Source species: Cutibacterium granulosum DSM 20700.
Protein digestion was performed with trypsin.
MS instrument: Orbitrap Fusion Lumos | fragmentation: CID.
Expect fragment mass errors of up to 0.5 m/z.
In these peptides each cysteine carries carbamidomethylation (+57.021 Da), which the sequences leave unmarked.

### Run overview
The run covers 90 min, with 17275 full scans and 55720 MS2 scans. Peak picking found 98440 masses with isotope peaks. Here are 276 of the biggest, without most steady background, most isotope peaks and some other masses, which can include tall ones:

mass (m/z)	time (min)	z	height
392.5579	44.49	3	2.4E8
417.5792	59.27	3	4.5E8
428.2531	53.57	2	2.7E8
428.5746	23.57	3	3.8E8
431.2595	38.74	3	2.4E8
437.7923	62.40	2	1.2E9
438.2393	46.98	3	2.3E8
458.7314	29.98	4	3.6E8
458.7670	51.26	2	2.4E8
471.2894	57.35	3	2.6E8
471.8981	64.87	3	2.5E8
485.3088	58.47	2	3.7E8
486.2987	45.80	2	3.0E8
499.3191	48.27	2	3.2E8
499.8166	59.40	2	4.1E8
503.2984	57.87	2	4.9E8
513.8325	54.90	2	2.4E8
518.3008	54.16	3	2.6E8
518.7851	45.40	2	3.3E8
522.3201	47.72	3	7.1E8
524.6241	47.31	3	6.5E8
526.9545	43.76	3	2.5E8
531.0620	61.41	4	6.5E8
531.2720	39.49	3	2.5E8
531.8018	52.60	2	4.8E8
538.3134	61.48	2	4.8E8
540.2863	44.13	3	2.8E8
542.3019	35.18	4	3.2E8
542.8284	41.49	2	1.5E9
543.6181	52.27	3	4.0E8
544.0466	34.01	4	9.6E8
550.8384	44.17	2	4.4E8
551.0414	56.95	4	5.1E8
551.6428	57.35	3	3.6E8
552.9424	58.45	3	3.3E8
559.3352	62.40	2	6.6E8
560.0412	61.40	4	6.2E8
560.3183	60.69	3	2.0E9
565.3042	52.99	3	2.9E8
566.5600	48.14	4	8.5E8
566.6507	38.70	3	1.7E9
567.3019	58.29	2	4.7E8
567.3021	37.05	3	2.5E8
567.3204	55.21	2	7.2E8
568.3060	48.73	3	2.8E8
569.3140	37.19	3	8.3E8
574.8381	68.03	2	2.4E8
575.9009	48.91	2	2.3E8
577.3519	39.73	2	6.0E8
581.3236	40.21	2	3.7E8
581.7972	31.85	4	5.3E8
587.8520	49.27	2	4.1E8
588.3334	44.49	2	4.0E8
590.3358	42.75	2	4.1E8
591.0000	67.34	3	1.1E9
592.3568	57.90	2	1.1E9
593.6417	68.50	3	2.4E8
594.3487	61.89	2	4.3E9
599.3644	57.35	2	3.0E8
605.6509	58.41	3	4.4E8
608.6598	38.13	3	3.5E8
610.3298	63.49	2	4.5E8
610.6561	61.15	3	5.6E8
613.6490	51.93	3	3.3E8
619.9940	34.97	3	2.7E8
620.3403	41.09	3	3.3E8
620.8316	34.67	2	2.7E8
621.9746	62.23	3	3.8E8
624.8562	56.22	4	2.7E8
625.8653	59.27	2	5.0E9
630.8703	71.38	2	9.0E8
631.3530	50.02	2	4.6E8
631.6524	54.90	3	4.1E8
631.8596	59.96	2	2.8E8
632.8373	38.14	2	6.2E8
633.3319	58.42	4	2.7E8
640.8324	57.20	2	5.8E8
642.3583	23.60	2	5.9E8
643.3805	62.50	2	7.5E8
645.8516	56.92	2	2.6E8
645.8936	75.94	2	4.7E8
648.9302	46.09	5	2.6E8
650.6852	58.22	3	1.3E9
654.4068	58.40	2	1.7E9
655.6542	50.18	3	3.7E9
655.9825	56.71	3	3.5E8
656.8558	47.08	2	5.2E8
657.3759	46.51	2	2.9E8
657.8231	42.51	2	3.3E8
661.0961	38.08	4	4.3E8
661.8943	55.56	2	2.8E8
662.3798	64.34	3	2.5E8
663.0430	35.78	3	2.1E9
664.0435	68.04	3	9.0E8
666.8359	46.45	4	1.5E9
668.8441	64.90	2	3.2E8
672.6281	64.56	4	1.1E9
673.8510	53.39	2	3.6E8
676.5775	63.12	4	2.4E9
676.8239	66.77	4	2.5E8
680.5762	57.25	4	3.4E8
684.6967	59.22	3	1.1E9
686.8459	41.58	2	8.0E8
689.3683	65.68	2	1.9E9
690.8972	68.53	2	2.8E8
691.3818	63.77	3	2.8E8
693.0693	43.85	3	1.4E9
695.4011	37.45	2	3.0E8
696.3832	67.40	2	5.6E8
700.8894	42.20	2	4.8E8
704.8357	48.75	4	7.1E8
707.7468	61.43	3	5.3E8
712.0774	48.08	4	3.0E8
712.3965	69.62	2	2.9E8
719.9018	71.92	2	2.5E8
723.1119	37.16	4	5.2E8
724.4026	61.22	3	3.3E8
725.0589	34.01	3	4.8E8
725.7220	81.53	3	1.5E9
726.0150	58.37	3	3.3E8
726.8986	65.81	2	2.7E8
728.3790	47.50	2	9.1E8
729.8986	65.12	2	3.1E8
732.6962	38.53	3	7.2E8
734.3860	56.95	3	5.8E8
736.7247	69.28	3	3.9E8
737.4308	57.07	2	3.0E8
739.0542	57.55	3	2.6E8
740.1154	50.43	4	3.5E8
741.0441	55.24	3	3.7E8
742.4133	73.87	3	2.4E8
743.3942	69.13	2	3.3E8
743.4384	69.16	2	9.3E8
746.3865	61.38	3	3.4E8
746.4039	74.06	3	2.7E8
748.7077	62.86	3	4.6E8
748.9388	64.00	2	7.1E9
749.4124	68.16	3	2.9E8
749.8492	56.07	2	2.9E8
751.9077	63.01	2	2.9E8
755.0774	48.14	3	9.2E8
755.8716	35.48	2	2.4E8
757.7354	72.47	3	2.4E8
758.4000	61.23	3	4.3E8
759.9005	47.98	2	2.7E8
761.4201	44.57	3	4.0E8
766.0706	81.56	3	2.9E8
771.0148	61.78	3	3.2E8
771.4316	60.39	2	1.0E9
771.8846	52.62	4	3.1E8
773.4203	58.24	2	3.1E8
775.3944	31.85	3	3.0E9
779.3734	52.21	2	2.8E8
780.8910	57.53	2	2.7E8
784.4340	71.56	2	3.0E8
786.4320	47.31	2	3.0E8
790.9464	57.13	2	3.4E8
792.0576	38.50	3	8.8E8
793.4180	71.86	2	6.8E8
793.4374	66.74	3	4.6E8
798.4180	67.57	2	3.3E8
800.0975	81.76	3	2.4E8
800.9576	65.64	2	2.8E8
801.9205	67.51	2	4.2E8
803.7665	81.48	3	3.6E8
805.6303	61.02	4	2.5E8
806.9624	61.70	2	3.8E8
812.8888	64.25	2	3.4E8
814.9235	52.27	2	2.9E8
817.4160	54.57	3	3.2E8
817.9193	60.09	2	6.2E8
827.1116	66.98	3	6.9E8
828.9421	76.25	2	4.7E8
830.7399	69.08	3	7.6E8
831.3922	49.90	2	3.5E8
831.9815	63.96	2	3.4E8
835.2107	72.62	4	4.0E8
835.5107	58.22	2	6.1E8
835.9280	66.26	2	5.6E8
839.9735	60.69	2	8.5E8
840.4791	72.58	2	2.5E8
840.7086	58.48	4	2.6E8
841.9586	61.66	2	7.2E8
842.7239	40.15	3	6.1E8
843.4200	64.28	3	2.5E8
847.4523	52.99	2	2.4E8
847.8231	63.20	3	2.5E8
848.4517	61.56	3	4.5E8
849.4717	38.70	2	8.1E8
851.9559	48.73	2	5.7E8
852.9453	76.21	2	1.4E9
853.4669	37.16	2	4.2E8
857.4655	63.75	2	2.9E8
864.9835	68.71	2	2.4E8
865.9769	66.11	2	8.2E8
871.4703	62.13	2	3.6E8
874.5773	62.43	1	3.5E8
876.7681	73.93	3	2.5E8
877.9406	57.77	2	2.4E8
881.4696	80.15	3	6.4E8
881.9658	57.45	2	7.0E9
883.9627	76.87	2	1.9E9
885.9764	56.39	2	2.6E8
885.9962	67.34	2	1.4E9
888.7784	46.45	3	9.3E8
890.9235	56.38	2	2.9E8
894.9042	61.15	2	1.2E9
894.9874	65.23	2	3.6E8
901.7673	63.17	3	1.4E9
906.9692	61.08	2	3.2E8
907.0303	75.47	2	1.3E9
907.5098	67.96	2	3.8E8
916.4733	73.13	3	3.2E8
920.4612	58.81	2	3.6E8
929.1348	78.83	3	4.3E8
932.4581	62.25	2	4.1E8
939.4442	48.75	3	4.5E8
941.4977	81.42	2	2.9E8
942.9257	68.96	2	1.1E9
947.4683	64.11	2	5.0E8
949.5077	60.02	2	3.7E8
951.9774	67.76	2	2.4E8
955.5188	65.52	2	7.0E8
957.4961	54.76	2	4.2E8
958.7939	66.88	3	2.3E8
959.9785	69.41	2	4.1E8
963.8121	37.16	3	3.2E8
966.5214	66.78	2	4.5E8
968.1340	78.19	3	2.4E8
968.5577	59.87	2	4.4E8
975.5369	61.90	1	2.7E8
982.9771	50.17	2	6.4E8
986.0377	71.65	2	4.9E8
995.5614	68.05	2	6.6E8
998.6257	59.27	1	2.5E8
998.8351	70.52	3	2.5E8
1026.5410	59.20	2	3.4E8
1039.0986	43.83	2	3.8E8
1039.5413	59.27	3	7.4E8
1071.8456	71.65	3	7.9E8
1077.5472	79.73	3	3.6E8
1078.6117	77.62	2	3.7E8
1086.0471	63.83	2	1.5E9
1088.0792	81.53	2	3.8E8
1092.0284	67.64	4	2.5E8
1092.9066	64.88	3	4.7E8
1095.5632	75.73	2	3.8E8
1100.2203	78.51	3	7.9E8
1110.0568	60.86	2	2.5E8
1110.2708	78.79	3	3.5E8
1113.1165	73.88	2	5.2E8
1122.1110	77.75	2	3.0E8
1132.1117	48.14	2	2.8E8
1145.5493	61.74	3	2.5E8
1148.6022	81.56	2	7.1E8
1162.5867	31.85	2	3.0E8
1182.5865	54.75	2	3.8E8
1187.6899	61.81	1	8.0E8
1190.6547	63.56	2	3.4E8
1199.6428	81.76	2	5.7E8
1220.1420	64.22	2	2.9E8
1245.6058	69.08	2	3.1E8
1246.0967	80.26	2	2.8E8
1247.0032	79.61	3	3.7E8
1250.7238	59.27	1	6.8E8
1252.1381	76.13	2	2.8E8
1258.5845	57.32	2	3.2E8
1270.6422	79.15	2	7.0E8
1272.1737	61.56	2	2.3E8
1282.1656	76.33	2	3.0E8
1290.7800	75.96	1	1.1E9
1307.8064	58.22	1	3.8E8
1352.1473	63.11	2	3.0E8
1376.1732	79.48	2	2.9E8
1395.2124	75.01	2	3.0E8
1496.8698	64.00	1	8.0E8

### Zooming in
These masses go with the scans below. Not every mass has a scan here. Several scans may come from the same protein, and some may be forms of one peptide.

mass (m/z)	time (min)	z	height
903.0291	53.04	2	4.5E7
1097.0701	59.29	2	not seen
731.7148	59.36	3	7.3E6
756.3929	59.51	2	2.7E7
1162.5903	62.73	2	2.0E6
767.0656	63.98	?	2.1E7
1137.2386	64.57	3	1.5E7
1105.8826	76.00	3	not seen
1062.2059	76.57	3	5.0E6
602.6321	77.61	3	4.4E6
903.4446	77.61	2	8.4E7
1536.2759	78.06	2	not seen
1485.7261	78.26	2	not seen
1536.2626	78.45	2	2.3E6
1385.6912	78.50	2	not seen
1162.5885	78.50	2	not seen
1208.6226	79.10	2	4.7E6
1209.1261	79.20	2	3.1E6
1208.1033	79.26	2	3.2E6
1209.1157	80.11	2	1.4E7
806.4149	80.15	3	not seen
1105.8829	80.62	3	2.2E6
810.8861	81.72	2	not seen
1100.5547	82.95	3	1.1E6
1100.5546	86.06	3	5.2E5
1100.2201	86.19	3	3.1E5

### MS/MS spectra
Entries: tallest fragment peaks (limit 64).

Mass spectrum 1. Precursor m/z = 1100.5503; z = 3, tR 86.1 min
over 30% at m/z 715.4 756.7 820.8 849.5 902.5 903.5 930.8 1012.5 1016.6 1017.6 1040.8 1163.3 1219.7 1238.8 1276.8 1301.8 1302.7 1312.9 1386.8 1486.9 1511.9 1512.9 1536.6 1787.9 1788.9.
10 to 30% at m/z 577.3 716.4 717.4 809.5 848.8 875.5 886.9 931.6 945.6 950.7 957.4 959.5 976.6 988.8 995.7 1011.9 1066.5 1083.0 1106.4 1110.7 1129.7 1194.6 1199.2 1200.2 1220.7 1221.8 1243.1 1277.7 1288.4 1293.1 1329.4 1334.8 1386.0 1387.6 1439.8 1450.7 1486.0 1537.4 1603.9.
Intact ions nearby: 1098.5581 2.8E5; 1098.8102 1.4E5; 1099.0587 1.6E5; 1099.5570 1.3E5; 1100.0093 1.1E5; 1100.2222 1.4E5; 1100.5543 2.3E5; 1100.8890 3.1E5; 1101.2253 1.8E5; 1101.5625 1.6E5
Marked peaks: none made
Candidates, best first: not identified

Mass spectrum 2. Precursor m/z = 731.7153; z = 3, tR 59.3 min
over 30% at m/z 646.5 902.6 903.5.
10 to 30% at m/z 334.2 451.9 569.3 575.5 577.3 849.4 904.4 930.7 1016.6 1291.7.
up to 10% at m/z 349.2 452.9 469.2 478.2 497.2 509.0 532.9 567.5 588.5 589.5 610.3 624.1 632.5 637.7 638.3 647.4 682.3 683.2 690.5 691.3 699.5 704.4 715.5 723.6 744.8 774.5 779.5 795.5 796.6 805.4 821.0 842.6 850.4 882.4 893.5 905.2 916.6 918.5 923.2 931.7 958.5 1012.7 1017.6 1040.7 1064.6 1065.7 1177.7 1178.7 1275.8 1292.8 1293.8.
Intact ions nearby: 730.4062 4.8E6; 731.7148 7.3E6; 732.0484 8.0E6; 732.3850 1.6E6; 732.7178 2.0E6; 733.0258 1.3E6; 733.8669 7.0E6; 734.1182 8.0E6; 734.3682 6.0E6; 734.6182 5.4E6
Marked peaks: 349.2 [y3] | 478.2 [y4] | 577.3 [y5] | 690.5 [y6] | 805.4 [y7] | 902.6 [y8] | 451.9 [y8++] | 1016.6 [y9] | 930.7 [y17++] | 1040.7 [y19++] | 334.2 [b3] | 497.2 [b4] | 779.5 [b7] | 1064.6 [b10] | 532.9 [b10++] | 1177.7 [b11] | 589.5 [b11++] | 1291.7 [b12] | 646.5 [b12++] | 923.2 [b17++] | 469.2 [a4] | 637.7 [b12-H2O++ or b12-NH3++] | 849.4 [y16++ or b16-H2O++] | 691.3 [y6 isotope] | 903.5 [y8 isotope] | 1017.6 [y9 isotope] | 1065.7 [b10 isotope] | 1178.7 [b11 isotope] | 1292.8 [b12 isotope]
Candidates, best first:
* LGYYGKPIGDLNPDIVEMAK (confident)
Protein: Oxaloacetate decarboxylase (H641_04583, U1FCV3)

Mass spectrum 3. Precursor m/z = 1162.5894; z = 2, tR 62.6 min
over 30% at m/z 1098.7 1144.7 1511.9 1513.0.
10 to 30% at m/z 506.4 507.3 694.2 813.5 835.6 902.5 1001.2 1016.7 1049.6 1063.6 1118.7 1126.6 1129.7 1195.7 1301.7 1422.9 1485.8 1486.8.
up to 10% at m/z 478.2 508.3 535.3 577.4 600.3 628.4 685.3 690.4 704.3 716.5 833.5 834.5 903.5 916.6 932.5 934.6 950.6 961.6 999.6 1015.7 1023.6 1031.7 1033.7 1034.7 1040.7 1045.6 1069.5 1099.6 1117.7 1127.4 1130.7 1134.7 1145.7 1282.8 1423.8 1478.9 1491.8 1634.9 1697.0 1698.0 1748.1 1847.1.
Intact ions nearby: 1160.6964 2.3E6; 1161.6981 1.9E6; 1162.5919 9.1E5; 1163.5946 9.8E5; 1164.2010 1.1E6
Against scan 2, this peptide measures about 131.04 Da heavier. Recurring here: that scan's y4, y5, y6, y8, y9 and y19++. Moved by the same mass: that scan's b4 to 628.4 (b5 here), b10 to 1195.7 (b11 here), b12 to 1422.9 (b13 here).
Marked peaks: 478.2 [y4] | 577.4 [y5] | 690.4 [y6] | 902.5 [y8] | 1016.7 [y9] | 1129.7 [y10] | 1301.7 [y12] | 1511.9 [y14] | 1697.0 [y16] | 1040.7 [y19++] | 628.4 [b5] | 685.3 [b6] | 813.5 [b7] | 1023.6 [b9] | 1195.7 [b11] | 1422.9 [b13] | 1634.9 [b15] | 1748.1 [b16] | 1847.1 [b17] | 999.6 [y9-NH3] | 1031.7 [y19-H2O++] | 1063.6 [b10-NH3] | 600.3 [a5] | 1491.8 [a14] | 903.5 [y8 isotope] | 1130.7 [y10 isotope] | 1423.8 [b13 isotope] | 1513.0 [y14 isotope] | 1698.0 [y16 isotope]
Candidates, best first:
* MLGYYGKPIGDLNPDIVEMAK (confident)
Protein: Oxaloacetate decarboxylase (H641_04583, U1FCV3)

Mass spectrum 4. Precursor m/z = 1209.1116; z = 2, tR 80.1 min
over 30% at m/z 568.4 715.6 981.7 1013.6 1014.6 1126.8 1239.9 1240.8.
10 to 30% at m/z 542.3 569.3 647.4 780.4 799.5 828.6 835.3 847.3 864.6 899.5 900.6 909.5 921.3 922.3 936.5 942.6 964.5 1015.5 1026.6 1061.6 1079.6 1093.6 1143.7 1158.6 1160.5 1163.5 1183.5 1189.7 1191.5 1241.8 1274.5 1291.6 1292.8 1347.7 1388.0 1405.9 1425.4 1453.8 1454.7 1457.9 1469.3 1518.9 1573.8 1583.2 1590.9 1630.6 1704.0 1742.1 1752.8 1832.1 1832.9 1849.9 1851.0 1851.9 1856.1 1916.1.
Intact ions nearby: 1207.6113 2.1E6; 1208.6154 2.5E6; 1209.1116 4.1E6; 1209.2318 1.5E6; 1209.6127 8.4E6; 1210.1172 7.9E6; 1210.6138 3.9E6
Marked peaks: 568.4 [y6] | 715.6 [y7] | 828.6 [y8] | 899.5 [y9] | 1013.6 [y10] | 1126.8 [y11] | 1239.9 [y12] | 1453.8 [y14] | 1583.2 [y15] | 1856.1 [y18] | 835.3 [b8] | 964.5 [b9] | 1079.6 [b10] | 1291.6 [b12] | 1518.9 [b14] | 1849.9 [b17] | 1061.6 [b10-H2O] | 1160.5 [b11-H2O] | 1274.5 [b12-NH3] | 1832.1 [b17-H2O] | 1832.9 [b17-NH3] | 936.5 [a9] | 569.3 [y6 isotope] | 1014.6 [y10 isotope] | 1240.8 [y12 isotope] | 1292.8 [b12 isotope]
Candidates, best first:
* LEGFN[Deamidated]GTDEDVLINALFPGVAPK (probable)
Protein: Oxaloacetate decarboxylase (H641_04583, U1FCV3)

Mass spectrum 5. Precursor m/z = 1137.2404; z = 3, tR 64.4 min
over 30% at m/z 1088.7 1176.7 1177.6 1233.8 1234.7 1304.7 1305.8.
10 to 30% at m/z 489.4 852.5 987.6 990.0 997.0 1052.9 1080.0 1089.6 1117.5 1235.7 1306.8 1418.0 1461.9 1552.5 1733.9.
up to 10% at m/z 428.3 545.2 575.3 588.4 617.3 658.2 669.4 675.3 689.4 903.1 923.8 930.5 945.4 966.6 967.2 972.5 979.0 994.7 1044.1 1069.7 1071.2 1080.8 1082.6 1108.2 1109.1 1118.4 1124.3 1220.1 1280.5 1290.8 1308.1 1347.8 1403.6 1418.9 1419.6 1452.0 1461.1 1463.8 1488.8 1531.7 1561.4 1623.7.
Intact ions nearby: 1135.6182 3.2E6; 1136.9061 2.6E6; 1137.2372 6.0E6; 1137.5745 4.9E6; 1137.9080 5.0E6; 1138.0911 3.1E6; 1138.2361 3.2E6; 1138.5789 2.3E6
Marked peaks: 489.4 [y5] | 588.4 [y6] | 689.4 [y7] | 852.5 [y8] | 966.6 [y9] | 1176.7 [y11] | 1233.8 [y12] | 1304.7 [y13] | 1418.0 [y14] | 1488.8 [y15] | 1052.9 [b21++] | 1088.7 [b22++] | 1117.5 [b23++] | 1461.1 [b29++] | 987.6 [b20-H2O++] | 1044.1 [b21-H2O++] | 1452.0 [b29-H2O++] | 1177.6 [y11 isotope] | 1234.7 [y12 isotope] | 1418.9 [y14 isotope]
Candidates, best first:
* SVAM[Oxidation]TEAQLKAEAEGAESTAIAGPINYTVTVGGR at M+1 (possible)
* SVAM[Oxidation]TEAQ[Deamidated]LKAEAEGAESTAIAGPINYTVTVGGR (unlikely)
Either deamidation, or the instrument picked a heavier isotope.
Protein: Oxaloacetate decarboxylase (H641_04583, U1FCV3)

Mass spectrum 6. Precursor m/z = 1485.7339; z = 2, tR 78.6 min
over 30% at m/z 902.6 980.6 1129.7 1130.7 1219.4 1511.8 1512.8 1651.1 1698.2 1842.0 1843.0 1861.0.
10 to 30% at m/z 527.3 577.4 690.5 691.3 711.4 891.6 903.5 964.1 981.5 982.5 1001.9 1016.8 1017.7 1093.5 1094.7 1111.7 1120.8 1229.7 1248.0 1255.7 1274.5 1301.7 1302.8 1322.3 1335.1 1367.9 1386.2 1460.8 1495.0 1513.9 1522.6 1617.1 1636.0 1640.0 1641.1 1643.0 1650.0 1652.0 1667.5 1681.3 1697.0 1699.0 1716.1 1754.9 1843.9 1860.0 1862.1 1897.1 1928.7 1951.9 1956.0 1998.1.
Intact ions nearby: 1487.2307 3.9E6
Compared with scan 3, the neutral mass is about 646.29 Da heavier. Shared peaks include that scan's y5, y6, y8, y10, y12, y14 and y16. Moved by the same mass: that scan's b11 to 1842.0 (b17 here).
Marked peaks: 577.4 [y5] | 690.5 [y6] | 902.6 [y8] | 1129.7 [y10] | 1301.7 [y12] | 1511.8 [y14] | 1640.0 [y15] | 1697.0 [y16] | 1860.0 [y17] | 1219.4 [y22++] | 891.6 [b8] | 1842.0 [b17] | 1111.7 [y10-H2O or b10] | 903.5 [y8 isotope] | 1130.7 [y10 isotope] | 1302.8 [y12 isotope] | 1512.8 [y14 isotope] | 1641.1 [y15 isotope] | 1843.0 [b17 isotope]
Candidates, best first:
* AEFADLMLGYYGKPIGDLNPDIVEMAK (probable)
Protein: Oxaloacetate decarboxylase (H641_04583, U1FCV3)

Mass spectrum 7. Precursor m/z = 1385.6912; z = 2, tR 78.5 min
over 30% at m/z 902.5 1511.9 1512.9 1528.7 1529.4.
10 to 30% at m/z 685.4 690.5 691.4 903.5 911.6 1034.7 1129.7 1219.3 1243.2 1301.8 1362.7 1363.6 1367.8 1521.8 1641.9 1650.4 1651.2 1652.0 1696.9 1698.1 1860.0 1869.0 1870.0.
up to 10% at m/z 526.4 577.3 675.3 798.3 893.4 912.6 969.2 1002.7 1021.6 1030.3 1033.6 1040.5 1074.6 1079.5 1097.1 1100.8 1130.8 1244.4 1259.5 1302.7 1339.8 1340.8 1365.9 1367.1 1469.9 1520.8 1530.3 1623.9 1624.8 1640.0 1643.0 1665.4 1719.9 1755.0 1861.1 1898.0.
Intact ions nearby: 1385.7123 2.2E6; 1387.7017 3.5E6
Relative to scan 6, this peptide measures about 200.09 Da lighter. The peaks in common include that scan's y8, y10, y12, y14, y15, y16, y17 and y22++. Shifted by that mass: that scan's b17 to 1641.9 (b15 here).
Marked peaks: 577.3 [y5] | 690.5 [y6] | 902.5 [y8] | 1129.7 [y10] | 1301.8 [y12] | 1511.9 [y14] | 1640.0 [y15] | 1696.9 [y16] | 1860.0 [y17] | 1097.1 [y20++] | 1219.3 [y22++] | 911.6 [b8] | 1074.6 [b9] | 1469.9 [b13] | 1641.9 [b15] | 1755.0 [b16] | 1869.0 [b17] | 893.4 [b8-H2O] | 1339.8 [b12-NH3] | 1623.9 [b15-H2O] | 903.5 [y8 isotope] | 912.6 [b8 isotope] | 1130.8 [y10 isotope] | 1302.7 [y12 isotope] | 1340.8 [b12-NH3 isotope] | 1512.9 [y14 isotope] | 1624.8 [b15-H2O isotope] | 1643.0 [b15 isotope] | 1698.1 [y16 isotope] | 1861.1 [y17 isotope] | 1870.0 [b17 isotope]
Candidates, best first:
* FADLMLGYYGKPIGDLNPDIVEMAK (confident)
Protein: Oxaloacetate decarboxylase (H641_04583, U1FCV3)

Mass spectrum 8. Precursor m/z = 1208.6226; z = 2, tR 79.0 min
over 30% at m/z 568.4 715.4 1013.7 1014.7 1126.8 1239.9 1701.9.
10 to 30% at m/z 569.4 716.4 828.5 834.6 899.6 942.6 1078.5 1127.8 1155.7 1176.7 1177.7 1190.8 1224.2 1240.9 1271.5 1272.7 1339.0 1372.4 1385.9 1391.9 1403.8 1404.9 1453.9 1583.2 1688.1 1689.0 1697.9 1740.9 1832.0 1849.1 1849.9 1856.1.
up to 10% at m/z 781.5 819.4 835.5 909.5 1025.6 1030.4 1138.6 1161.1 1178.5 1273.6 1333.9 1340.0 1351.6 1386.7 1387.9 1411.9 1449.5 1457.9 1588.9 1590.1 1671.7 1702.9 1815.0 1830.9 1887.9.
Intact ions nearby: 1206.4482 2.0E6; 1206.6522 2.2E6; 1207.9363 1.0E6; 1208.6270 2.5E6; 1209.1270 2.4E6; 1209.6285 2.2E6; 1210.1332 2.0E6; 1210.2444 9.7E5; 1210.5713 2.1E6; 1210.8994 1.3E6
Relative to scan 4, this peptide measures about 0.98 Da lighter. Recurring here: scan 4's y7, y8, y9, y10, y11, y12, y14 and y18.
Marked peaks: 568.4 [y6] | 715.4 [y7] | 828.5 [y8] | 899.6 [y9] | 1013.7 [y10] | 1126.8 [y11] | 1239.9 [y12] | 1339.0 [y13] | 1453.9 [y14] | 1697.9 [y16] | 1856.1 [y18] | 834.6 [b8] | 1078.5 [b10] | 1403.8 [b13] | 1588.9 [b15] | 1701.9 [b16] | 1849.1 [b17] | 1272.7 [b12-H2O] | 1830.9 [b17-H2O] | 1832.0 [b17-NH3] | 569.4 [y6 isotope] | 716.4 [y7 isotope] | 1014.7 [y10 isotope] | 1127.8 [y11 isotope] | 1240.9 [y12 isotope] | 1340.0 [y13 isotope] | 1404.9 [b13 isotope] | 1702.9 [b16 isotope] | 1849.9 [b17 isotope]
Candidates, best first:
* LEGFNGTDEDVLINALFPGVAPK (confident)
Protein: Oxaloacetate decarboxylase (H641_04583, U1FCV3)

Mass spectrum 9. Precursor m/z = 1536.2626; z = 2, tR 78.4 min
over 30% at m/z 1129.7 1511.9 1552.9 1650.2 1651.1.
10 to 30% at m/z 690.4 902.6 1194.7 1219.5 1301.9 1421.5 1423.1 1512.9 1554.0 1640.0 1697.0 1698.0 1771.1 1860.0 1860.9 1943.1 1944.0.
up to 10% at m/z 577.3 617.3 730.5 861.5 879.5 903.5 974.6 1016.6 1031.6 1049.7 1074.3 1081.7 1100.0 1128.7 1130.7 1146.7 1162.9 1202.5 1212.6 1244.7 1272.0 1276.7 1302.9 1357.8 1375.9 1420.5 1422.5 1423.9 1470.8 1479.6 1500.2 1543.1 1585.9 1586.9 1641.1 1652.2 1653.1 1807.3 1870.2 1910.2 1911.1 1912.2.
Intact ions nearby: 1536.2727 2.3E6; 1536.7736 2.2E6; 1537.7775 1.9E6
Against scan 6, the neutral mass is about 101.06 Da heavier. The peaks in common include that scan's y8, y10, y12, y14, y15, y16, y17 and y22++. Shifted by that mass: scan 6's b17 to 1943.1 (b18 here).
Marked peaks: 577.3 [y5] | 690.4 [y6] | 902.6 [y8] | 1016.6 [y9] | 1129.7 [y10] | 1244.7 [y11] | 1301.9 [y12] | 1511.9 [y14] | 1640.0 [y15] | 1697.0 [y16] | 1860.0 [y17] | 1162.9 [y21++] | 1219.5 [y22++] | 1276.7 [y23++] | 879.5 [b8] | 1049.7 [b10] | 1212.6 [b11] | 1375.9 [b12] | 1771.1 [b16] | 1943.1 [b18] | 617.3 [b6-H2O] | 730.5 [b7-H2O] | 861.5 [b8-H2O] | 974.6 [b9-H2O] | 1031.6 [b10-H2O] | 1194.7 [b11-H2O] | 1357.8 [b12-H2O] | 903.5 [y8 isotope] | 1130.7 [y10 isotope] | 1302.9 [y12 isotope] | 1512.9 [y14 isotope] | 1641.1 [y15 isotope] | 1698.0 [y16 isotope] | 1860.9 [y17 isotope] | 1944.0 [b18 isotope]
Candidates, best first:
* TAEFADLMLGYYGKPIGDLNPDIVEMAK (confident)
Protein: Oxaloacetate decarboxylase (H641_04583, U1FCV3)

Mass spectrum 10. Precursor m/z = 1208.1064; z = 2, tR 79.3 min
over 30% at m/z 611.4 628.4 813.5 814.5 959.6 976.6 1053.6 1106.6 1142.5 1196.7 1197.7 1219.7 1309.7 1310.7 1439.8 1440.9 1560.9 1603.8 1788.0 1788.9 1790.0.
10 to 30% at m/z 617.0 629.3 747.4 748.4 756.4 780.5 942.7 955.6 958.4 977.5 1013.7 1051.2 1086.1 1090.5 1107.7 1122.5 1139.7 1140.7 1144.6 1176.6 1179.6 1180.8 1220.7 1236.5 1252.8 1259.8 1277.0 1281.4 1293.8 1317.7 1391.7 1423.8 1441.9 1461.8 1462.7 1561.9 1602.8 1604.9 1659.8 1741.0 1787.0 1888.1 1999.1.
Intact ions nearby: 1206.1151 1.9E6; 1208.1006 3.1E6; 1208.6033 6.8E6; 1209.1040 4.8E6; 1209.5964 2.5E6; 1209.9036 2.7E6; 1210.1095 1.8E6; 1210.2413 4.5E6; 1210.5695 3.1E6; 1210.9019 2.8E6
Marked peaks: 628.4 [y6] | 756.4 [y7] | 813.5 [y8] | 976.6 [y9] | 1139.7 [y10] | 1196.7 [y11] | 1309.7 [y12] | 747.4 [b7] | 1106.6 [b10] | 1219.7 [b11] | 1439.8 [b13] | 1602.8 [b14] | 1659.8 [b15] | 1788.0 [b16] | 611.4 [y6-NH3] | 959.6 [y9-NH3] | 1179.6 [y11-NH3] | 1423.8 [y13-NH3] | 1999.1 [y18-NH3] | 958.4 [b9-NH3] | 814.5 [y8 isotope] | 977.5 [y9 isotope] | 1107.7 [b10 isotope] | 1180.8 [y11-NH3 isotope] | 1197.7 [y11 isotope] | 1220.7 [b11 isotope] | 1788.9 [b16 isotope]
Candidates, best first:
* NLTAEFADLMLGYYGKPIGDLN (confident)
Protein: Oxaloacetate decarboxylase (H641_04583, U1FCV3)

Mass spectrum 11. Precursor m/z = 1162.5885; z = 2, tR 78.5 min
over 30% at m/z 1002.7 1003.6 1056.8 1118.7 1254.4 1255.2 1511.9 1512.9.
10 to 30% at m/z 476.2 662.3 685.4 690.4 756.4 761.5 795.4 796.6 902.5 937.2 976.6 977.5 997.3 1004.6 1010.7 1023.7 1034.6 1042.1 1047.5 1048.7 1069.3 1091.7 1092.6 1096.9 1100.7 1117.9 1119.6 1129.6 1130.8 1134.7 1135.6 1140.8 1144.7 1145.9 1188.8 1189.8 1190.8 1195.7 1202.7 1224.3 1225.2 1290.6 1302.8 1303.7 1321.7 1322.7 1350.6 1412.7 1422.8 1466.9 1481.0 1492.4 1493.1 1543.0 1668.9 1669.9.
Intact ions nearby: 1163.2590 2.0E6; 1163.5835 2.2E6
Same precursor as scan 3, but 16 min later. Shared peaks include scan 3's b6, b9, b11, b13, y6, y8, y10 and y14.
Marked peaks: 690.4 [y6] | 902.5 [y8] | 1129.6 [y10] | 1511.9 [y14] | 756.4 [y14++] | 685.4 [b6] | 1023.7 [b9] | 1195.7 [b11] | 1422.8 [b13] | 795.4 [b7-H2O] | 796.6 [b7-NH3] | 1290.6 [b12-H2O] | 1130.8 [y10 isotope] | 1512.9 [y14 isotope]
Candidates, best first:
* MLGYYGKPIGDLNPDIVEMAK (likely)
Protein: Oxaloacetate decarboxylase (H641_04583, U1FCV3), if the peptide is right

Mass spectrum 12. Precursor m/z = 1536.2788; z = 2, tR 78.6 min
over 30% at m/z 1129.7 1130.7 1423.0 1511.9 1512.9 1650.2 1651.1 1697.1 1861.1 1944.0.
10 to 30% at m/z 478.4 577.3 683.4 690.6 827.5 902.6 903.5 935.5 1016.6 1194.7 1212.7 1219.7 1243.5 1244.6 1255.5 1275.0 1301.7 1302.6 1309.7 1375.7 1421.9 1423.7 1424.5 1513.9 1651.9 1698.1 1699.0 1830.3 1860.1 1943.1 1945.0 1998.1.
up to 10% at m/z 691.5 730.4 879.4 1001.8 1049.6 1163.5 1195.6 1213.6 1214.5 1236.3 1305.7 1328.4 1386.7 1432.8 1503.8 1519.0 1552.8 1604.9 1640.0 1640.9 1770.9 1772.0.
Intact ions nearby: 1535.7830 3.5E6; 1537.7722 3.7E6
The same precursor as scan 9 and at about the same time. Recurring here: scan 9's y8, y9, y10, y12, y14, y15, y16 and y17.
Marked peaks: 478.4 [y4] | 577.3 [y5] | 690.6 [y6] | 902.6 [y8] | 1016.6 [y9] | 1129.7 [y10] | 1301.7 [y12] | 1511.9 [y14] | 1640.0 [y15] | 1697.1 [y16] | 1860.1 [y17] | 879.4 [b8] | 1049.6 [b10] | 1212.7 [b11] | 1375.7 [b12] | 1432.8 [b13] | 1770.9 [b16] | 1943.1 [b18] | 730.4 [b7-H2O] | 1194.7 [b11-H2O] | 1640.9 [b15-NH3] | 691.5 [y6 isotope] | 1130.7 [y10 isotope] | 1195.6 [b11-H2O isotope] | 1213.6 [b11 isotope] | 1302.6 [y12 isotope] | 1512.9 [y14 isotope] | 1698.1 [y16 isotope] | 1772.0 [b16 isotope] | 1944.0 [b18 isotope]
Candidates, best first:
* TAEFADLMLGYYGKPIGDLNPDIVEMAK (probable)
Protein: Oxaloacetate decarboxylase (H641_04583, U1FCV3)

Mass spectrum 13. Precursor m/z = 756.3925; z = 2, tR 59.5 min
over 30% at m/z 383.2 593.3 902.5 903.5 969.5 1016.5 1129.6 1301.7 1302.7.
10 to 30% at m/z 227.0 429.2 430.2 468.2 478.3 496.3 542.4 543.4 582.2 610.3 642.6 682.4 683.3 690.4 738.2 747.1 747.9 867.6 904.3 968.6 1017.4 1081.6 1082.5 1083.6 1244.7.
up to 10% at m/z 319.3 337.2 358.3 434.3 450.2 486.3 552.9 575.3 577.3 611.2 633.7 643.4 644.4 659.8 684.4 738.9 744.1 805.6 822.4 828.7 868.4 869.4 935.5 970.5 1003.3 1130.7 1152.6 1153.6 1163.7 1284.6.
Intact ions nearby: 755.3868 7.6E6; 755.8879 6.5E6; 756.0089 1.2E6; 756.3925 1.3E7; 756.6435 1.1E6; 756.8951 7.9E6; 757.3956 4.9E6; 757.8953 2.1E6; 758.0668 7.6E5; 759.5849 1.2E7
Relative to scan 2, the neutral mass is about 681.35 Da lighter. The peaks in common include scan 2's y5, y6, y8 and y9. Shifted by that mass: scan 2's b10 to 383.2 (b4 here), b11 to 496.3 (b5 here), b12 to 610.3 (b6 here).
Marked peaks: 577.3 [y5] | 690.4 [y6] | 902.5 [y8] | 1016.5 [y9] | 1129.6 [y10] | 1244.7 [y11] | 1301.7 [y12] | 383.2 [b4] | 496.3 [b5] | 610.3 [b6] | 822.4 [b8] | 935.5 [b9] | 1163.7 [b11] | 1284.6 [y12-NH3] | 593.3 [b6-NH3] | 478.3 [y4 or b5-H2O] | 611.2 [b6 isotope] | 903.5 [y8 isotope] | 1017.4 [y9 isotope] | 1130.7 [y10 isotope] | 1302.7 [y12 isotope]
Candidates, best first:
* PIGDLNPDIVEMAK (confident)
Protein: Oxaloacetate decarboxylase (H641_04583, U1FCV3)

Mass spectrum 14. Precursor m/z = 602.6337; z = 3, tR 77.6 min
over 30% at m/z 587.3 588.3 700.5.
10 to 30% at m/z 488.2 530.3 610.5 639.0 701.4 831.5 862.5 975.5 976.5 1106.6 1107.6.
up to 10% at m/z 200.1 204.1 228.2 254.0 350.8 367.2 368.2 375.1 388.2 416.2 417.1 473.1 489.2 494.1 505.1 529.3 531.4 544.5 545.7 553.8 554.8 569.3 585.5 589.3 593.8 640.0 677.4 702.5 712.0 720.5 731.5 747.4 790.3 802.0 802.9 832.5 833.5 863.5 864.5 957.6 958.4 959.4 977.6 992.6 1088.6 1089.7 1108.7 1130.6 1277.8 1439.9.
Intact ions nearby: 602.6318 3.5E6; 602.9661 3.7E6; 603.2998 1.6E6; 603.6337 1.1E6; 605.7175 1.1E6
Relative to scan 10, this peptide measures about 609.32 Da lighter. The peaks in common include scan 10's b10. Shifted by that mass: that scan's y8 to 204.1 (y2 here), y9 to 367.2 (y3 here), y10 to 530.3 (y4 here), y11 to 587.3 (y5 here), y12 to 700.5 (y6 here).
Marked peaks: 204.1 [y2] | 367.2 [y3] | 530.3 [y4] | 587.3 [y5] | 700.5 [y6] | 350.8 [y6++] | 831.5 [y7] | 473.1 [y8++] | 1130.6 [y10] | 228.2 [b2] | 529.3 [b5] | 862.5 [b8] | 975.5 [b9] | 488.2 [b9++] | 1106.6 [b10] | 553.8 [b10++] | 610.5 [b11++] | 639.0 [b12++] | 720.5 [b13++] | 802.0 [b14++] | 958.4 [b9-NH3] | 1088.6 [b10-H2O] | 200.1 [a2] | 368.2 [y3 isotope] | 531.4 [y4 isotope] | 588.3 [y5 isotope] | 701.4 [y6 isotope] | 832.5 [y7 isotope] | 863.5 [b8 isotope] | 959.4 [b9-NH3 isotope] | 976.5 [b9 isotope] | 1089.7 [b10-H2O isotope] | 1107.6 [b10 isotope]
Candidates, best first:
* NLTAEFADLMLGYYGK (confident)
Protein: Oxaloacetate decarboxylase (H641_04583, U1FCV3)

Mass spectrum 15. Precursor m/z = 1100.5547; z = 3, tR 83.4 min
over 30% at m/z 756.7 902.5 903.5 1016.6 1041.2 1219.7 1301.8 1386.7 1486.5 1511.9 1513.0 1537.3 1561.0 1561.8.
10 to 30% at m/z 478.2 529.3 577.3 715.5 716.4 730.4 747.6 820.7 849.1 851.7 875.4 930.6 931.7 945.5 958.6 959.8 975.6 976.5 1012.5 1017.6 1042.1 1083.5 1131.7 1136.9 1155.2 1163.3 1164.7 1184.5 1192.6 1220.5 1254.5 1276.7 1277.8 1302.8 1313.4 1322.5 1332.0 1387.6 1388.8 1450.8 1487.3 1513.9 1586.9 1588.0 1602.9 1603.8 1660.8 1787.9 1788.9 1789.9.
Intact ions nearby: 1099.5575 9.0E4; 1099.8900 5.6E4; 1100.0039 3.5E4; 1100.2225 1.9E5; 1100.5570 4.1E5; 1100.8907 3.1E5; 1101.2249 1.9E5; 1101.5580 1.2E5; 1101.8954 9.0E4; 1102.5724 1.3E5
Compared with scan 12, the neutral mass is about 228.10 Da heavier. The peaks in common include scan 12's y4, y5 and y8.
Marked peaks: 478.2 [y4] | 577.3 [y5] | 902.5 [y8] | 1513.0 [y14] | 1012.5 [y18++] | 1041.2 [y19++] | 1163.3 [y21++] | 1386.7 [y25++] | 1450.8 [y26++] | 1486.5 [y27++] | 529.3 [b5] | 747.6 [b7] | 975.6 [b9] | 1276.7 [b12] | 1602.9 [b14] | 1787.9 [b16] | 730.4 [b7-NH3] | 958.6 [b9-NH3] | 1219.7 [b11 or y22++] | 903.5 [y8 isotope] | 976.5 [b9 isotope] | 1513.9 [y14 isotope]
Candidates, best first:
* NLTAEFADLMLGYYGKPIGDLN[Deamidated]PDIVEMAK (possible)
Protein: Oxaloacetate decarboxylase (H641_04583, U1FCV3), if the peptide is right

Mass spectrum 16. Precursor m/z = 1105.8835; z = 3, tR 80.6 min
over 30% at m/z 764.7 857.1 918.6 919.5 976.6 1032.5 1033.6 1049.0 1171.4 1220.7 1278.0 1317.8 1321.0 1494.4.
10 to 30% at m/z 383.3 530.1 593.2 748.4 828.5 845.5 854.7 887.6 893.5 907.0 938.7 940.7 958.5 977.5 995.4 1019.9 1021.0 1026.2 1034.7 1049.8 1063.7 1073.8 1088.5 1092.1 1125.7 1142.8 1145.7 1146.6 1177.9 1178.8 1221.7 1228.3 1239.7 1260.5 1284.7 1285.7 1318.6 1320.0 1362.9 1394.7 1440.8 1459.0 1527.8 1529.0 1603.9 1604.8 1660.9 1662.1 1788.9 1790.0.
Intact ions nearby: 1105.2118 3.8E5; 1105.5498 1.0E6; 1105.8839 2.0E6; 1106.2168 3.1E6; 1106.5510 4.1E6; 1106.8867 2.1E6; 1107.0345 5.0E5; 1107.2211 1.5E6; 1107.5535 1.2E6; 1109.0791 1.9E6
Marked peaks: 593.2 [y5] | 918.6 [y8] | 1032.5 [y9] | 1145.7 [y10] | 1260.5 [y11] | 1317.8 [y12] | 1527.8 [y14] | 764.7 [y14++] | 828.5 [y15++] | 938.7 [y17++] | 1049.0 [y19++] | 1284.7 [y23++] | 748.4 [b7] | 976.6 [b9] | 1220.7 [b11] | 1278.0 [b12] | 1440.8 [b13] | 1603.9 [b14] | 1660.9 [b15] | 1788.9 [b16] | 1142.8 [b21++] | 383.3 [b4-H2O] | 845.5 [b8-H2O] | 958.5 [b9-H2O] | 857.1 [y16++ or y23+++] | 1019.9 [b19-H2O++ or y18++] | 919.5 [y8 isotope] | 977.5 [b9 isotope] | 1221.7 [b11 isotope] | 1318.6 [y12 isotope] | 1529.0 [y14 isotope] | 1604.8 [b14 isotope] | 1662.1 [b15 isotope] | 1790.0 [b16 isotope]
Candidates, best first:
* N[Deamidated]LTAEFADLMLGYYGKPIGDLNPDIVEM[Oxidation]AK (probable)
Protein: Oxaloacetate decarboxylase (H641_04583, U1FCV3)

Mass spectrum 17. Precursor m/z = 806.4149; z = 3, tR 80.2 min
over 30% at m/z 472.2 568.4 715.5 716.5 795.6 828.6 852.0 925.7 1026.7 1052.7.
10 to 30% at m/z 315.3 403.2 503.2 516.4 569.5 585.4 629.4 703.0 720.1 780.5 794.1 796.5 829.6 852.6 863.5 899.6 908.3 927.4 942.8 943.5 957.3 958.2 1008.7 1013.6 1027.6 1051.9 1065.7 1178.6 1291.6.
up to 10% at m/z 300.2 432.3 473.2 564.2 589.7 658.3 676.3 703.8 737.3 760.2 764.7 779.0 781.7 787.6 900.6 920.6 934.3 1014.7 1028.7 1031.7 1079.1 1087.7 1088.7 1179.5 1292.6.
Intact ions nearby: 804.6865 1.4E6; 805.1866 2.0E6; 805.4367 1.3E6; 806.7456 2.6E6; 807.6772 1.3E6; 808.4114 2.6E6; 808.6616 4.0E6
Same neutral mass as scan 4, in a different charge state and at about the same time. Recurring here: scan 4's b12, y6, y7, y8, y9 and y10.
Marked peaks: 315.3 [y3] | 568.4 [y6] | 715.5 [y7] | 828.6 [y8] | 899.6 [y9] | 1013.6 [y10] | 564.2 [y11++] | 300.2 [b3] | 1178.6 [b11] | 589.7 [b11++] | 1291.6 [b12] | 703.0 [b13++] | 760.2 [b14++] | 795.6 [b15++] | 852.0 [b16++] | 925.7 [b17++] | 1087.7 [b21++] | 569.5 [y6 isotope] | 716.5 [y7 isotope] | 829.6 [y8 isotope] | 1014.7 [y10 isotope] | 1179.5 [b11 isotope] | 1292.6 [b12 isotope]
Candidates, best first:
* LEGFN[Deamidated]GTDEDVLINALFPGVAPK (likely)
Protein: Oxaloacetate decarboxylase (H641_04583, U1FCV3), if the peptide is right

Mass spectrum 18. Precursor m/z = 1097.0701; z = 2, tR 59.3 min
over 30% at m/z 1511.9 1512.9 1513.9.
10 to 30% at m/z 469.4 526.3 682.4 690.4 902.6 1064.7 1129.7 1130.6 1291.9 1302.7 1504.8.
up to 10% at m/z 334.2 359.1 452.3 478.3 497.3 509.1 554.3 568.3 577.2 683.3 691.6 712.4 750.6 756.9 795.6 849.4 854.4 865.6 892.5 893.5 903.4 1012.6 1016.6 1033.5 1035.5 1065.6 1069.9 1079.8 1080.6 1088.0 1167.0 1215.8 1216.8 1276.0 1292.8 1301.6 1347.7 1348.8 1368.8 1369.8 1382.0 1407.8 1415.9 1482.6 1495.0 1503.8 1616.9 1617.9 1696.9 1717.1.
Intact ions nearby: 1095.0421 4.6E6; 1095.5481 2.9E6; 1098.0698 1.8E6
The same neutral mass as scan 2, at another charge and at about the same time. The peaks in common include that scan's b3, b4, b10, y4, y6, y8 and y9.
Marked peaks: 478.3 [y4] | 690.4 [y6] | 902.6 [y8] | 1016.6 [y9] | 1129.7 [y10] | 1301.6 [y12] | 1511.9 [y14] | 1696.9 [y16] | 334.2 [b3] | 497.3 [b4] | 554.3 [b5] | 682.4 [b6] | 892.5 [b8] | 1064.7 [b10] | 1503.8 [b14] | 1616.9 [b15] | 469.4 [a4] | 526.3 [a5] | 683.3 [b6 isotope] | 903.4 [y8 isotope] | 1065.6 [b10 isotope] | 1130.6 [y10 isotope] | 1512.9 [y14 isotope] | 1617.9 [b15 isotope]
Candidates, best first:
* LGYYGKPIGDLNPDIVEMAK (confident)
Protein: Oxaloacetate decarboxylase (H641_04583, U1FCV3)

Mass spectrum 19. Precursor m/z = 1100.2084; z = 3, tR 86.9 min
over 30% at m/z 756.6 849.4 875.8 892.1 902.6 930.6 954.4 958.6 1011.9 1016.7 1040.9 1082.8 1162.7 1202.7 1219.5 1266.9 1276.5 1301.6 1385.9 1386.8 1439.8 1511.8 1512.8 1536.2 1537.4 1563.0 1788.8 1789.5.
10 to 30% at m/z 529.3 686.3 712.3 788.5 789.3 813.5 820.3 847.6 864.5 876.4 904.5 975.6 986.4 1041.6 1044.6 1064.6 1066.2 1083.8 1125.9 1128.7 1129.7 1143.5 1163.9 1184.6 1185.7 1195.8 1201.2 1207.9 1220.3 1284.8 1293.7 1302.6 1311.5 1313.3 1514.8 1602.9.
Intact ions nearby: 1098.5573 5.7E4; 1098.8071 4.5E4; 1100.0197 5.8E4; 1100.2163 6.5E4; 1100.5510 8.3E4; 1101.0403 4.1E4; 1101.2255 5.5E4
Relative to scan 12, the neutral mass is about 227.06 Da heavier. Recurring here: that scan's y8, y9, y10, y12 and y14. Shifted by that mass: scan 12's b11 to 1439.8 (b13 here), b12 to 1602.9 (b14 here).
Marked peaks: 902.6 [y8] | 1016.7 [y9] | 1129.7 [y10] | 1301.6 [y12] | 1511.8 [y14] | 756.6 [y14++] | 820.3 [y15++] | 849.4 [y16++] | 930.6 [y17++] | 1011.9 [y18++] | 1040.9 [y19++] | 1162.7 [y21++] | 813.5 [y22+++] | 1385.9 [y25++] | 1536.2 [y28++] | 529.3 [b5] | 975.6 [b9] | 1439.8 [b13] | 1602.9 [b14] | 788.5 [y7-NH3] | 1219.5 [b11 or y22++] | 1276.5 [b12 or y23++] | 1302.6 [y12 isotope]
Candidates, best first:
* NLTAEFADLMLGYYGKPIGDLNPDIVEMAK (probable)
Protein: Oxaloacetate decarboxylase (H641_04583, U1FCV3)

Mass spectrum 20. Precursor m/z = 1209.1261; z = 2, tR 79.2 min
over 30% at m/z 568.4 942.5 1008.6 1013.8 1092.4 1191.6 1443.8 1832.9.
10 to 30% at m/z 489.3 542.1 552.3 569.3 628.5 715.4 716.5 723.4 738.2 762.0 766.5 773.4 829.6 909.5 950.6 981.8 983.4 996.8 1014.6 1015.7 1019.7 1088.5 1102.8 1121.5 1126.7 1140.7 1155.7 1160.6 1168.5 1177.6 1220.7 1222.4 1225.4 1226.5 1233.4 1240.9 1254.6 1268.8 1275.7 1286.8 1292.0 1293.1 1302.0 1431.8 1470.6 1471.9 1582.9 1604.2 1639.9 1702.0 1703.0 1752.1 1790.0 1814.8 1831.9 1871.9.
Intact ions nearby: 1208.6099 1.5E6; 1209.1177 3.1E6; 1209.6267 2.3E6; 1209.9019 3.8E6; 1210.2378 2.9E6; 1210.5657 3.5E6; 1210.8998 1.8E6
Marked peaks: 568.4 [y6] | 715.4 [y7] | 1013.8 [y10] | 1126.7 [y11] | 1582.9 [y15] | 1160.6 [b11-H2O] | 1831.9 [b17-H2O] | 1832.9 [b17-NH3] | 569.3 [y6 isotope] | 1014.6 [y10 isotope]
Candidates, best first:
* LEGFN[Deamidated]GTDEDVLINALFPGVAPK (possible)
* LEGFNGTDEDVLINALFPGVAPK at M+1 (unlikely)
Either deamidation, or the instrument picked a heavier isotope.
Protein: Oxaloacetate decarboxylase (H641_04583, U1FCV3), if the peptide is right

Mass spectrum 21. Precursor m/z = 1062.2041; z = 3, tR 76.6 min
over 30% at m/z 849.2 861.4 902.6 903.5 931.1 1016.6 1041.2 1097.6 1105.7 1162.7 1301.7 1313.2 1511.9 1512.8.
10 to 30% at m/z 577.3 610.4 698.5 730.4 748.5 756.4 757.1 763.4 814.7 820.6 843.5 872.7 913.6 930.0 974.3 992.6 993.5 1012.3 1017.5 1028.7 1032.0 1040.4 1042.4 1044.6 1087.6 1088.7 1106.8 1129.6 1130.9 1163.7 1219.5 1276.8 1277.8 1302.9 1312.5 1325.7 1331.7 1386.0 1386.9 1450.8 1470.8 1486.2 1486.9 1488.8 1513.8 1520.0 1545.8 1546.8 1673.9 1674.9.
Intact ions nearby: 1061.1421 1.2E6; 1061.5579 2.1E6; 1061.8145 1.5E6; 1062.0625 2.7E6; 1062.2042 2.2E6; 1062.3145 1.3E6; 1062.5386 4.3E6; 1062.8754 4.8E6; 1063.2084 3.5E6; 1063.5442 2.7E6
Compared with scan 12, this peptide measures about 113.05 Da heavier. Shared peaks include scan 12's y5, y8, y9, y10, y12 and y14. Shifted by that mass: that scan's b8 to 992.6 (b9 here), b11 to 1325.7 (b12 here), b12 to 1488.8 (b13 here), b13 to 1545.8 (b14 here).
Marked peaks: 577.3 [y5] | 902.6 [y8] | 1016.6 [y9] | 1129.6 [y10] | 1301.7 [y12] | 1511.9 [y14] | 756.4 [y14++] | 820.6 [y15++] | 849.2 [y16++] | 1012.3 [y18++] | 1219.5 [y22++] | 1276.8 [y23++] | 1312.5 [y24++] | 1386.0 [y25++] | 748.5 [b7] | 861.4 [b8] | 992.6 [b9] | 1105.7 [b10] | 1325.7 [b12] | 1488.8 [b13] | 1545.8 [b14] | 1673.9 [b15] | 1028.7 [b19++] | 1520.0 [b28++] | 730.4 [b7-H2O] | 843.5 [b8-H2O] | 1087.6 [b10-H2O] | 1470.8 [b13-H2O] | 1162.7 [y21++ or b11] | 903.5 [y8 isotope] | 1017.5 [y9 isotope] | 1088.7 [b10-H2O isotope] | 1106.8 [b10 isotope] | 1302.9 [y12 isotope] | 1546.8 [b14 isotope] | 1674.9 [b15 isotope]
Candidates, best first:
* LTAEFADLMLGYYGKPIGDLNPDIVEMAK (confident)
Protein: Oxaloacetate decarboxylase (H641_04583, U1FCV3)

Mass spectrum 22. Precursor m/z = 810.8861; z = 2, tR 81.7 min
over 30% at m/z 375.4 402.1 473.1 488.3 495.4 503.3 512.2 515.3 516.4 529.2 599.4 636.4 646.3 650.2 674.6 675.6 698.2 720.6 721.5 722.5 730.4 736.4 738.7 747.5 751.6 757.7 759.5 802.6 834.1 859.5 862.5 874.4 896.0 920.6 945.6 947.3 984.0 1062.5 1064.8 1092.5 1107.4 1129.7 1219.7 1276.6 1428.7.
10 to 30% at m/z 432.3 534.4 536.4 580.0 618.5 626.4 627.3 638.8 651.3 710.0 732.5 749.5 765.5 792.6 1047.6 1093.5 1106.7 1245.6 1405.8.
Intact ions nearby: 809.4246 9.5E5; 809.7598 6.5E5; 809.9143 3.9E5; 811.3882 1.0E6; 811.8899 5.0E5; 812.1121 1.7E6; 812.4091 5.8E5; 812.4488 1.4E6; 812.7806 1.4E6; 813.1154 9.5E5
Relative to scan 14, this peptide measures about 185.12 Da lighter. The peaks in common include scan 14's b5, b8 and b10. Shifted by that mass: that scan's y5 to 402.1 (y3 here), y6 to 515.3 (y4 here), y7 to 646.3 (y5 here), y10 to 945.6 (y8 here).
Marked peaks: 402.1 [y3] | 515.3 [y4] | 646.3 [y5] | 759.5 [y6] | 874.4 [y7] | 945.6 [y8] | 1092.5 [y9] | 529.2 [b5] | 747.5 [b7] | 862.5 [b8] | 1106.7 [b10] | 1219.7 [b11] | 1276.6 [b12] | 512.2 [b5-NH3] | 1093.5 [y9 isotope]
Candidates, best first:
* NLTAEFADLMLGYY (confident)
Protein: Oxaloacetate decarboxylase (H641_04583, U1FCV3)

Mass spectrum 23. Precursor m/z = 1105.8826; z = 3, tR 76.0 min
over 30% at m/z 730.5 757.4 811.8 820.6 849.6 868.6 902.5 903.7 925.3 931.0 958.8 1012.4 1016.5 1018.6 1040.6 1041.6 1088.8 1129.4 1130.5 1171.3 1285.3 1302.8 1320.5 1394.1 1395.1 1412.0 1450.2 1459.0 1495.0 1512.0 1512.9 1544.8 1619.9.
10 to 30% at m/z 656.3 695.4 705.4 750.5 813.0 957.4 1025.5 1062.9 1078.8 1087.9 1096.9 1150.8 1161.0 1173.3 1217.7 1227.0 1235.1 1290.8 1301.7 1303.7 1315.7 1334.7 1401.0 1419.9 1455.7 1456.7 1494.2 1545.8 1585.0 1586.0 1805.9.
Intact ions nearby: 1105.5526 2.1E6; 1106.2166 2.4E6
Marked peaks: 1302.8 [y12] | 849.6 [y16++] | 931.0 [y17++] | 1012.4 [y18++] | 1171.3 [y21++] | 1285.3 [y23++] | 1320.5 [y24++] | 1394.1 [y25++] | 1459.0 [y26++] | 1494.2 [y27++] | 1544.8 [y28++] | 1455.7 [b13] | 1419.9 [b26++] | 957.4 [b9-H2O] | 1217.7 [b11-H2O] | 902.5 [y8 or b16++] | 1303.7 [y12 isotope] | 1456.7 [b13 isotope]
Candidates, best first:
* NLTAEFADLM[Oxidation]LGYYGKPIGDLN[Deamidated]PDIVEMAK (unlikely)
Protein: Oxaloacetate decarboxylase (H641_04583, U1FCV3), if the peptide is right

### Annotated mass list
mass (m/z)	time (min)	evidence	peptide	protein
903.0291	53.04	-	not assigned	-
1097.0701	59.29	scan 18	LGYYGKPIGDLNPDIVEMAK	Oxaloacetate decarboxylase (U1FCV3)
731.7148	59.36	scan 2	LGYYGKPIGDLNPDIVEMAK	Oxaloacetate decarboxylase (U1FCV3)
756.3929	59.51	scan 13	PIGDLNPDIVEMAK	Oxaloacetate decarboxylase (U1FCV3)
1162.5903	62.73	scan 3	MLGYYGKPIGDLNPDIVEMAK	Oxaloacetate decarboxylase (U1FCV3)
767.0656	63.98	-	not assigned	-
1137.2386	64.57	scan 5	SVAM[Oxidation]TEAQLKAEAEGAESTAIAGPINYTVTVGGR at M+1 (uncertain)	Oxaloacetate decarboxylase (U1FCV3)
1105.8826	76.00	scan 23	NLTAEFADLM[Oxidation]LGYYGKPIGDLN[Deamidated]PDIVEMAK (only a guess)	Oxaloacetate decarboxylase (U1FCV3), if the peptide is right
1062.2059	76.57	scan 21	LTAEFADLMLGYYGKPIGDLNPDIVEMAK	Oxaloacetate decarboxylase (U1FCV3)
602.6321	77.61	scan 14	NLTAEFADLMLGYYGK	Oxaloacetate decarboxylase (U1FCV3)
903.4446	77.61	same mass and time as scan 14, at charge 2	NLTAEFADLMLGYYGK	Oxaloacetate decarboxylase (U1FCV3)
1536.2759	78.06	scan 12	TAEFADLMLGYYGKPIGDLNPDIVEMAK	Oxaloacetate decarboxylase (U1FCV3)
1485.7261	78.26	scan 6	AEFADLMLGYYGKPIGDLNPDIVEMAK	Oxaloacetate decarboxylase (U1FCV3)
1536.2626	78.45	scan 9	TAEFADLMLGYYGKPIGDLNPDIVEMAK	Oxaloacetate decarboxylase (U1FCV3)
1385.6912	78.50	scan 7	FADLMLGYYGKPIGDLNPDIVEMAK	Oxaloacetate decarboxylase (U1FCV3)
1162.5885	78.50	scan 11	MLGYYGKPIGDLNPDIVEMAK (uncertain)	Oxaloacetate decarboxylase (U1FCV3), if the peptide is right
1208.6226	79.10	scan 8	LEGFNGTDEDVLINALFPGVAPK	Oxaloacetate decarboxylase (U1FCV3)
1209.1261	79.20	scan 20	LEGFN[Deamidated]GTDEDVLINALFPGVAPK (only a guess)	Oxaloacetate decarboxylase (U1FCV3), if the peptide is right
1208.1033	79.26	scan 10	NLTAEFADLMLGYYGKPIGDLN	Oxaloacetate decarboxylase (U1FCV3)
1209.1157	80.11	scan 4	LEGFN[Deamidated]GTDEDVLINALFPGVAPK	Oxaloacetate decarboxylase (U1FCV3)
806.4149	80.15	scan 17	LEGFN[Deamidated]GTDEDVLINALFPGVAPK (uncertain)	Oxaloacetate decarboxylase (U1FCV3), if the peptide is right
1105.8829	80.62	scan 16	N[Deamidated]LTAEFADLMLGYYGKPIGDLNPDIVEM[Oxidation]AK	Oxaloacetate decarboxylase (U1FCV3)
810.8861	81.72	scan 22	NLTAEFADLMLGYY	Oxaloacetate decarboxylase (U1FCV3)
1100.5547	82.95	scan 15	NLTAEFADLMLGYYGKPIGDLN[Deamidated]PDIVEMAK (uncertain)	Oxaloacetate decarboxylase (U1FCV3), if the peptide is right
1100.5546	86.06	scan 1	not assigned	-
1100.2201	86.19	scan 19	NLTAEFADLMLGYYGKPIGDLNPDIVEMAK	Oxaloacetate decarboxylase (U1FCV3)

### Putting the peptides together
- Scans 2, 3, 4, 5, 6, 7, 8, 9, 10, 12, 13, 14, 16, 18, 19, 21 and 22: 13 peptides of Oxaloacetate decarboxylase (H641_04583, U1FCV3). These scans cover residues 363-392, 422-444 and 455-488 of its 497 residues. Scans 11, 15, 17, 20 and 23 may belong here too.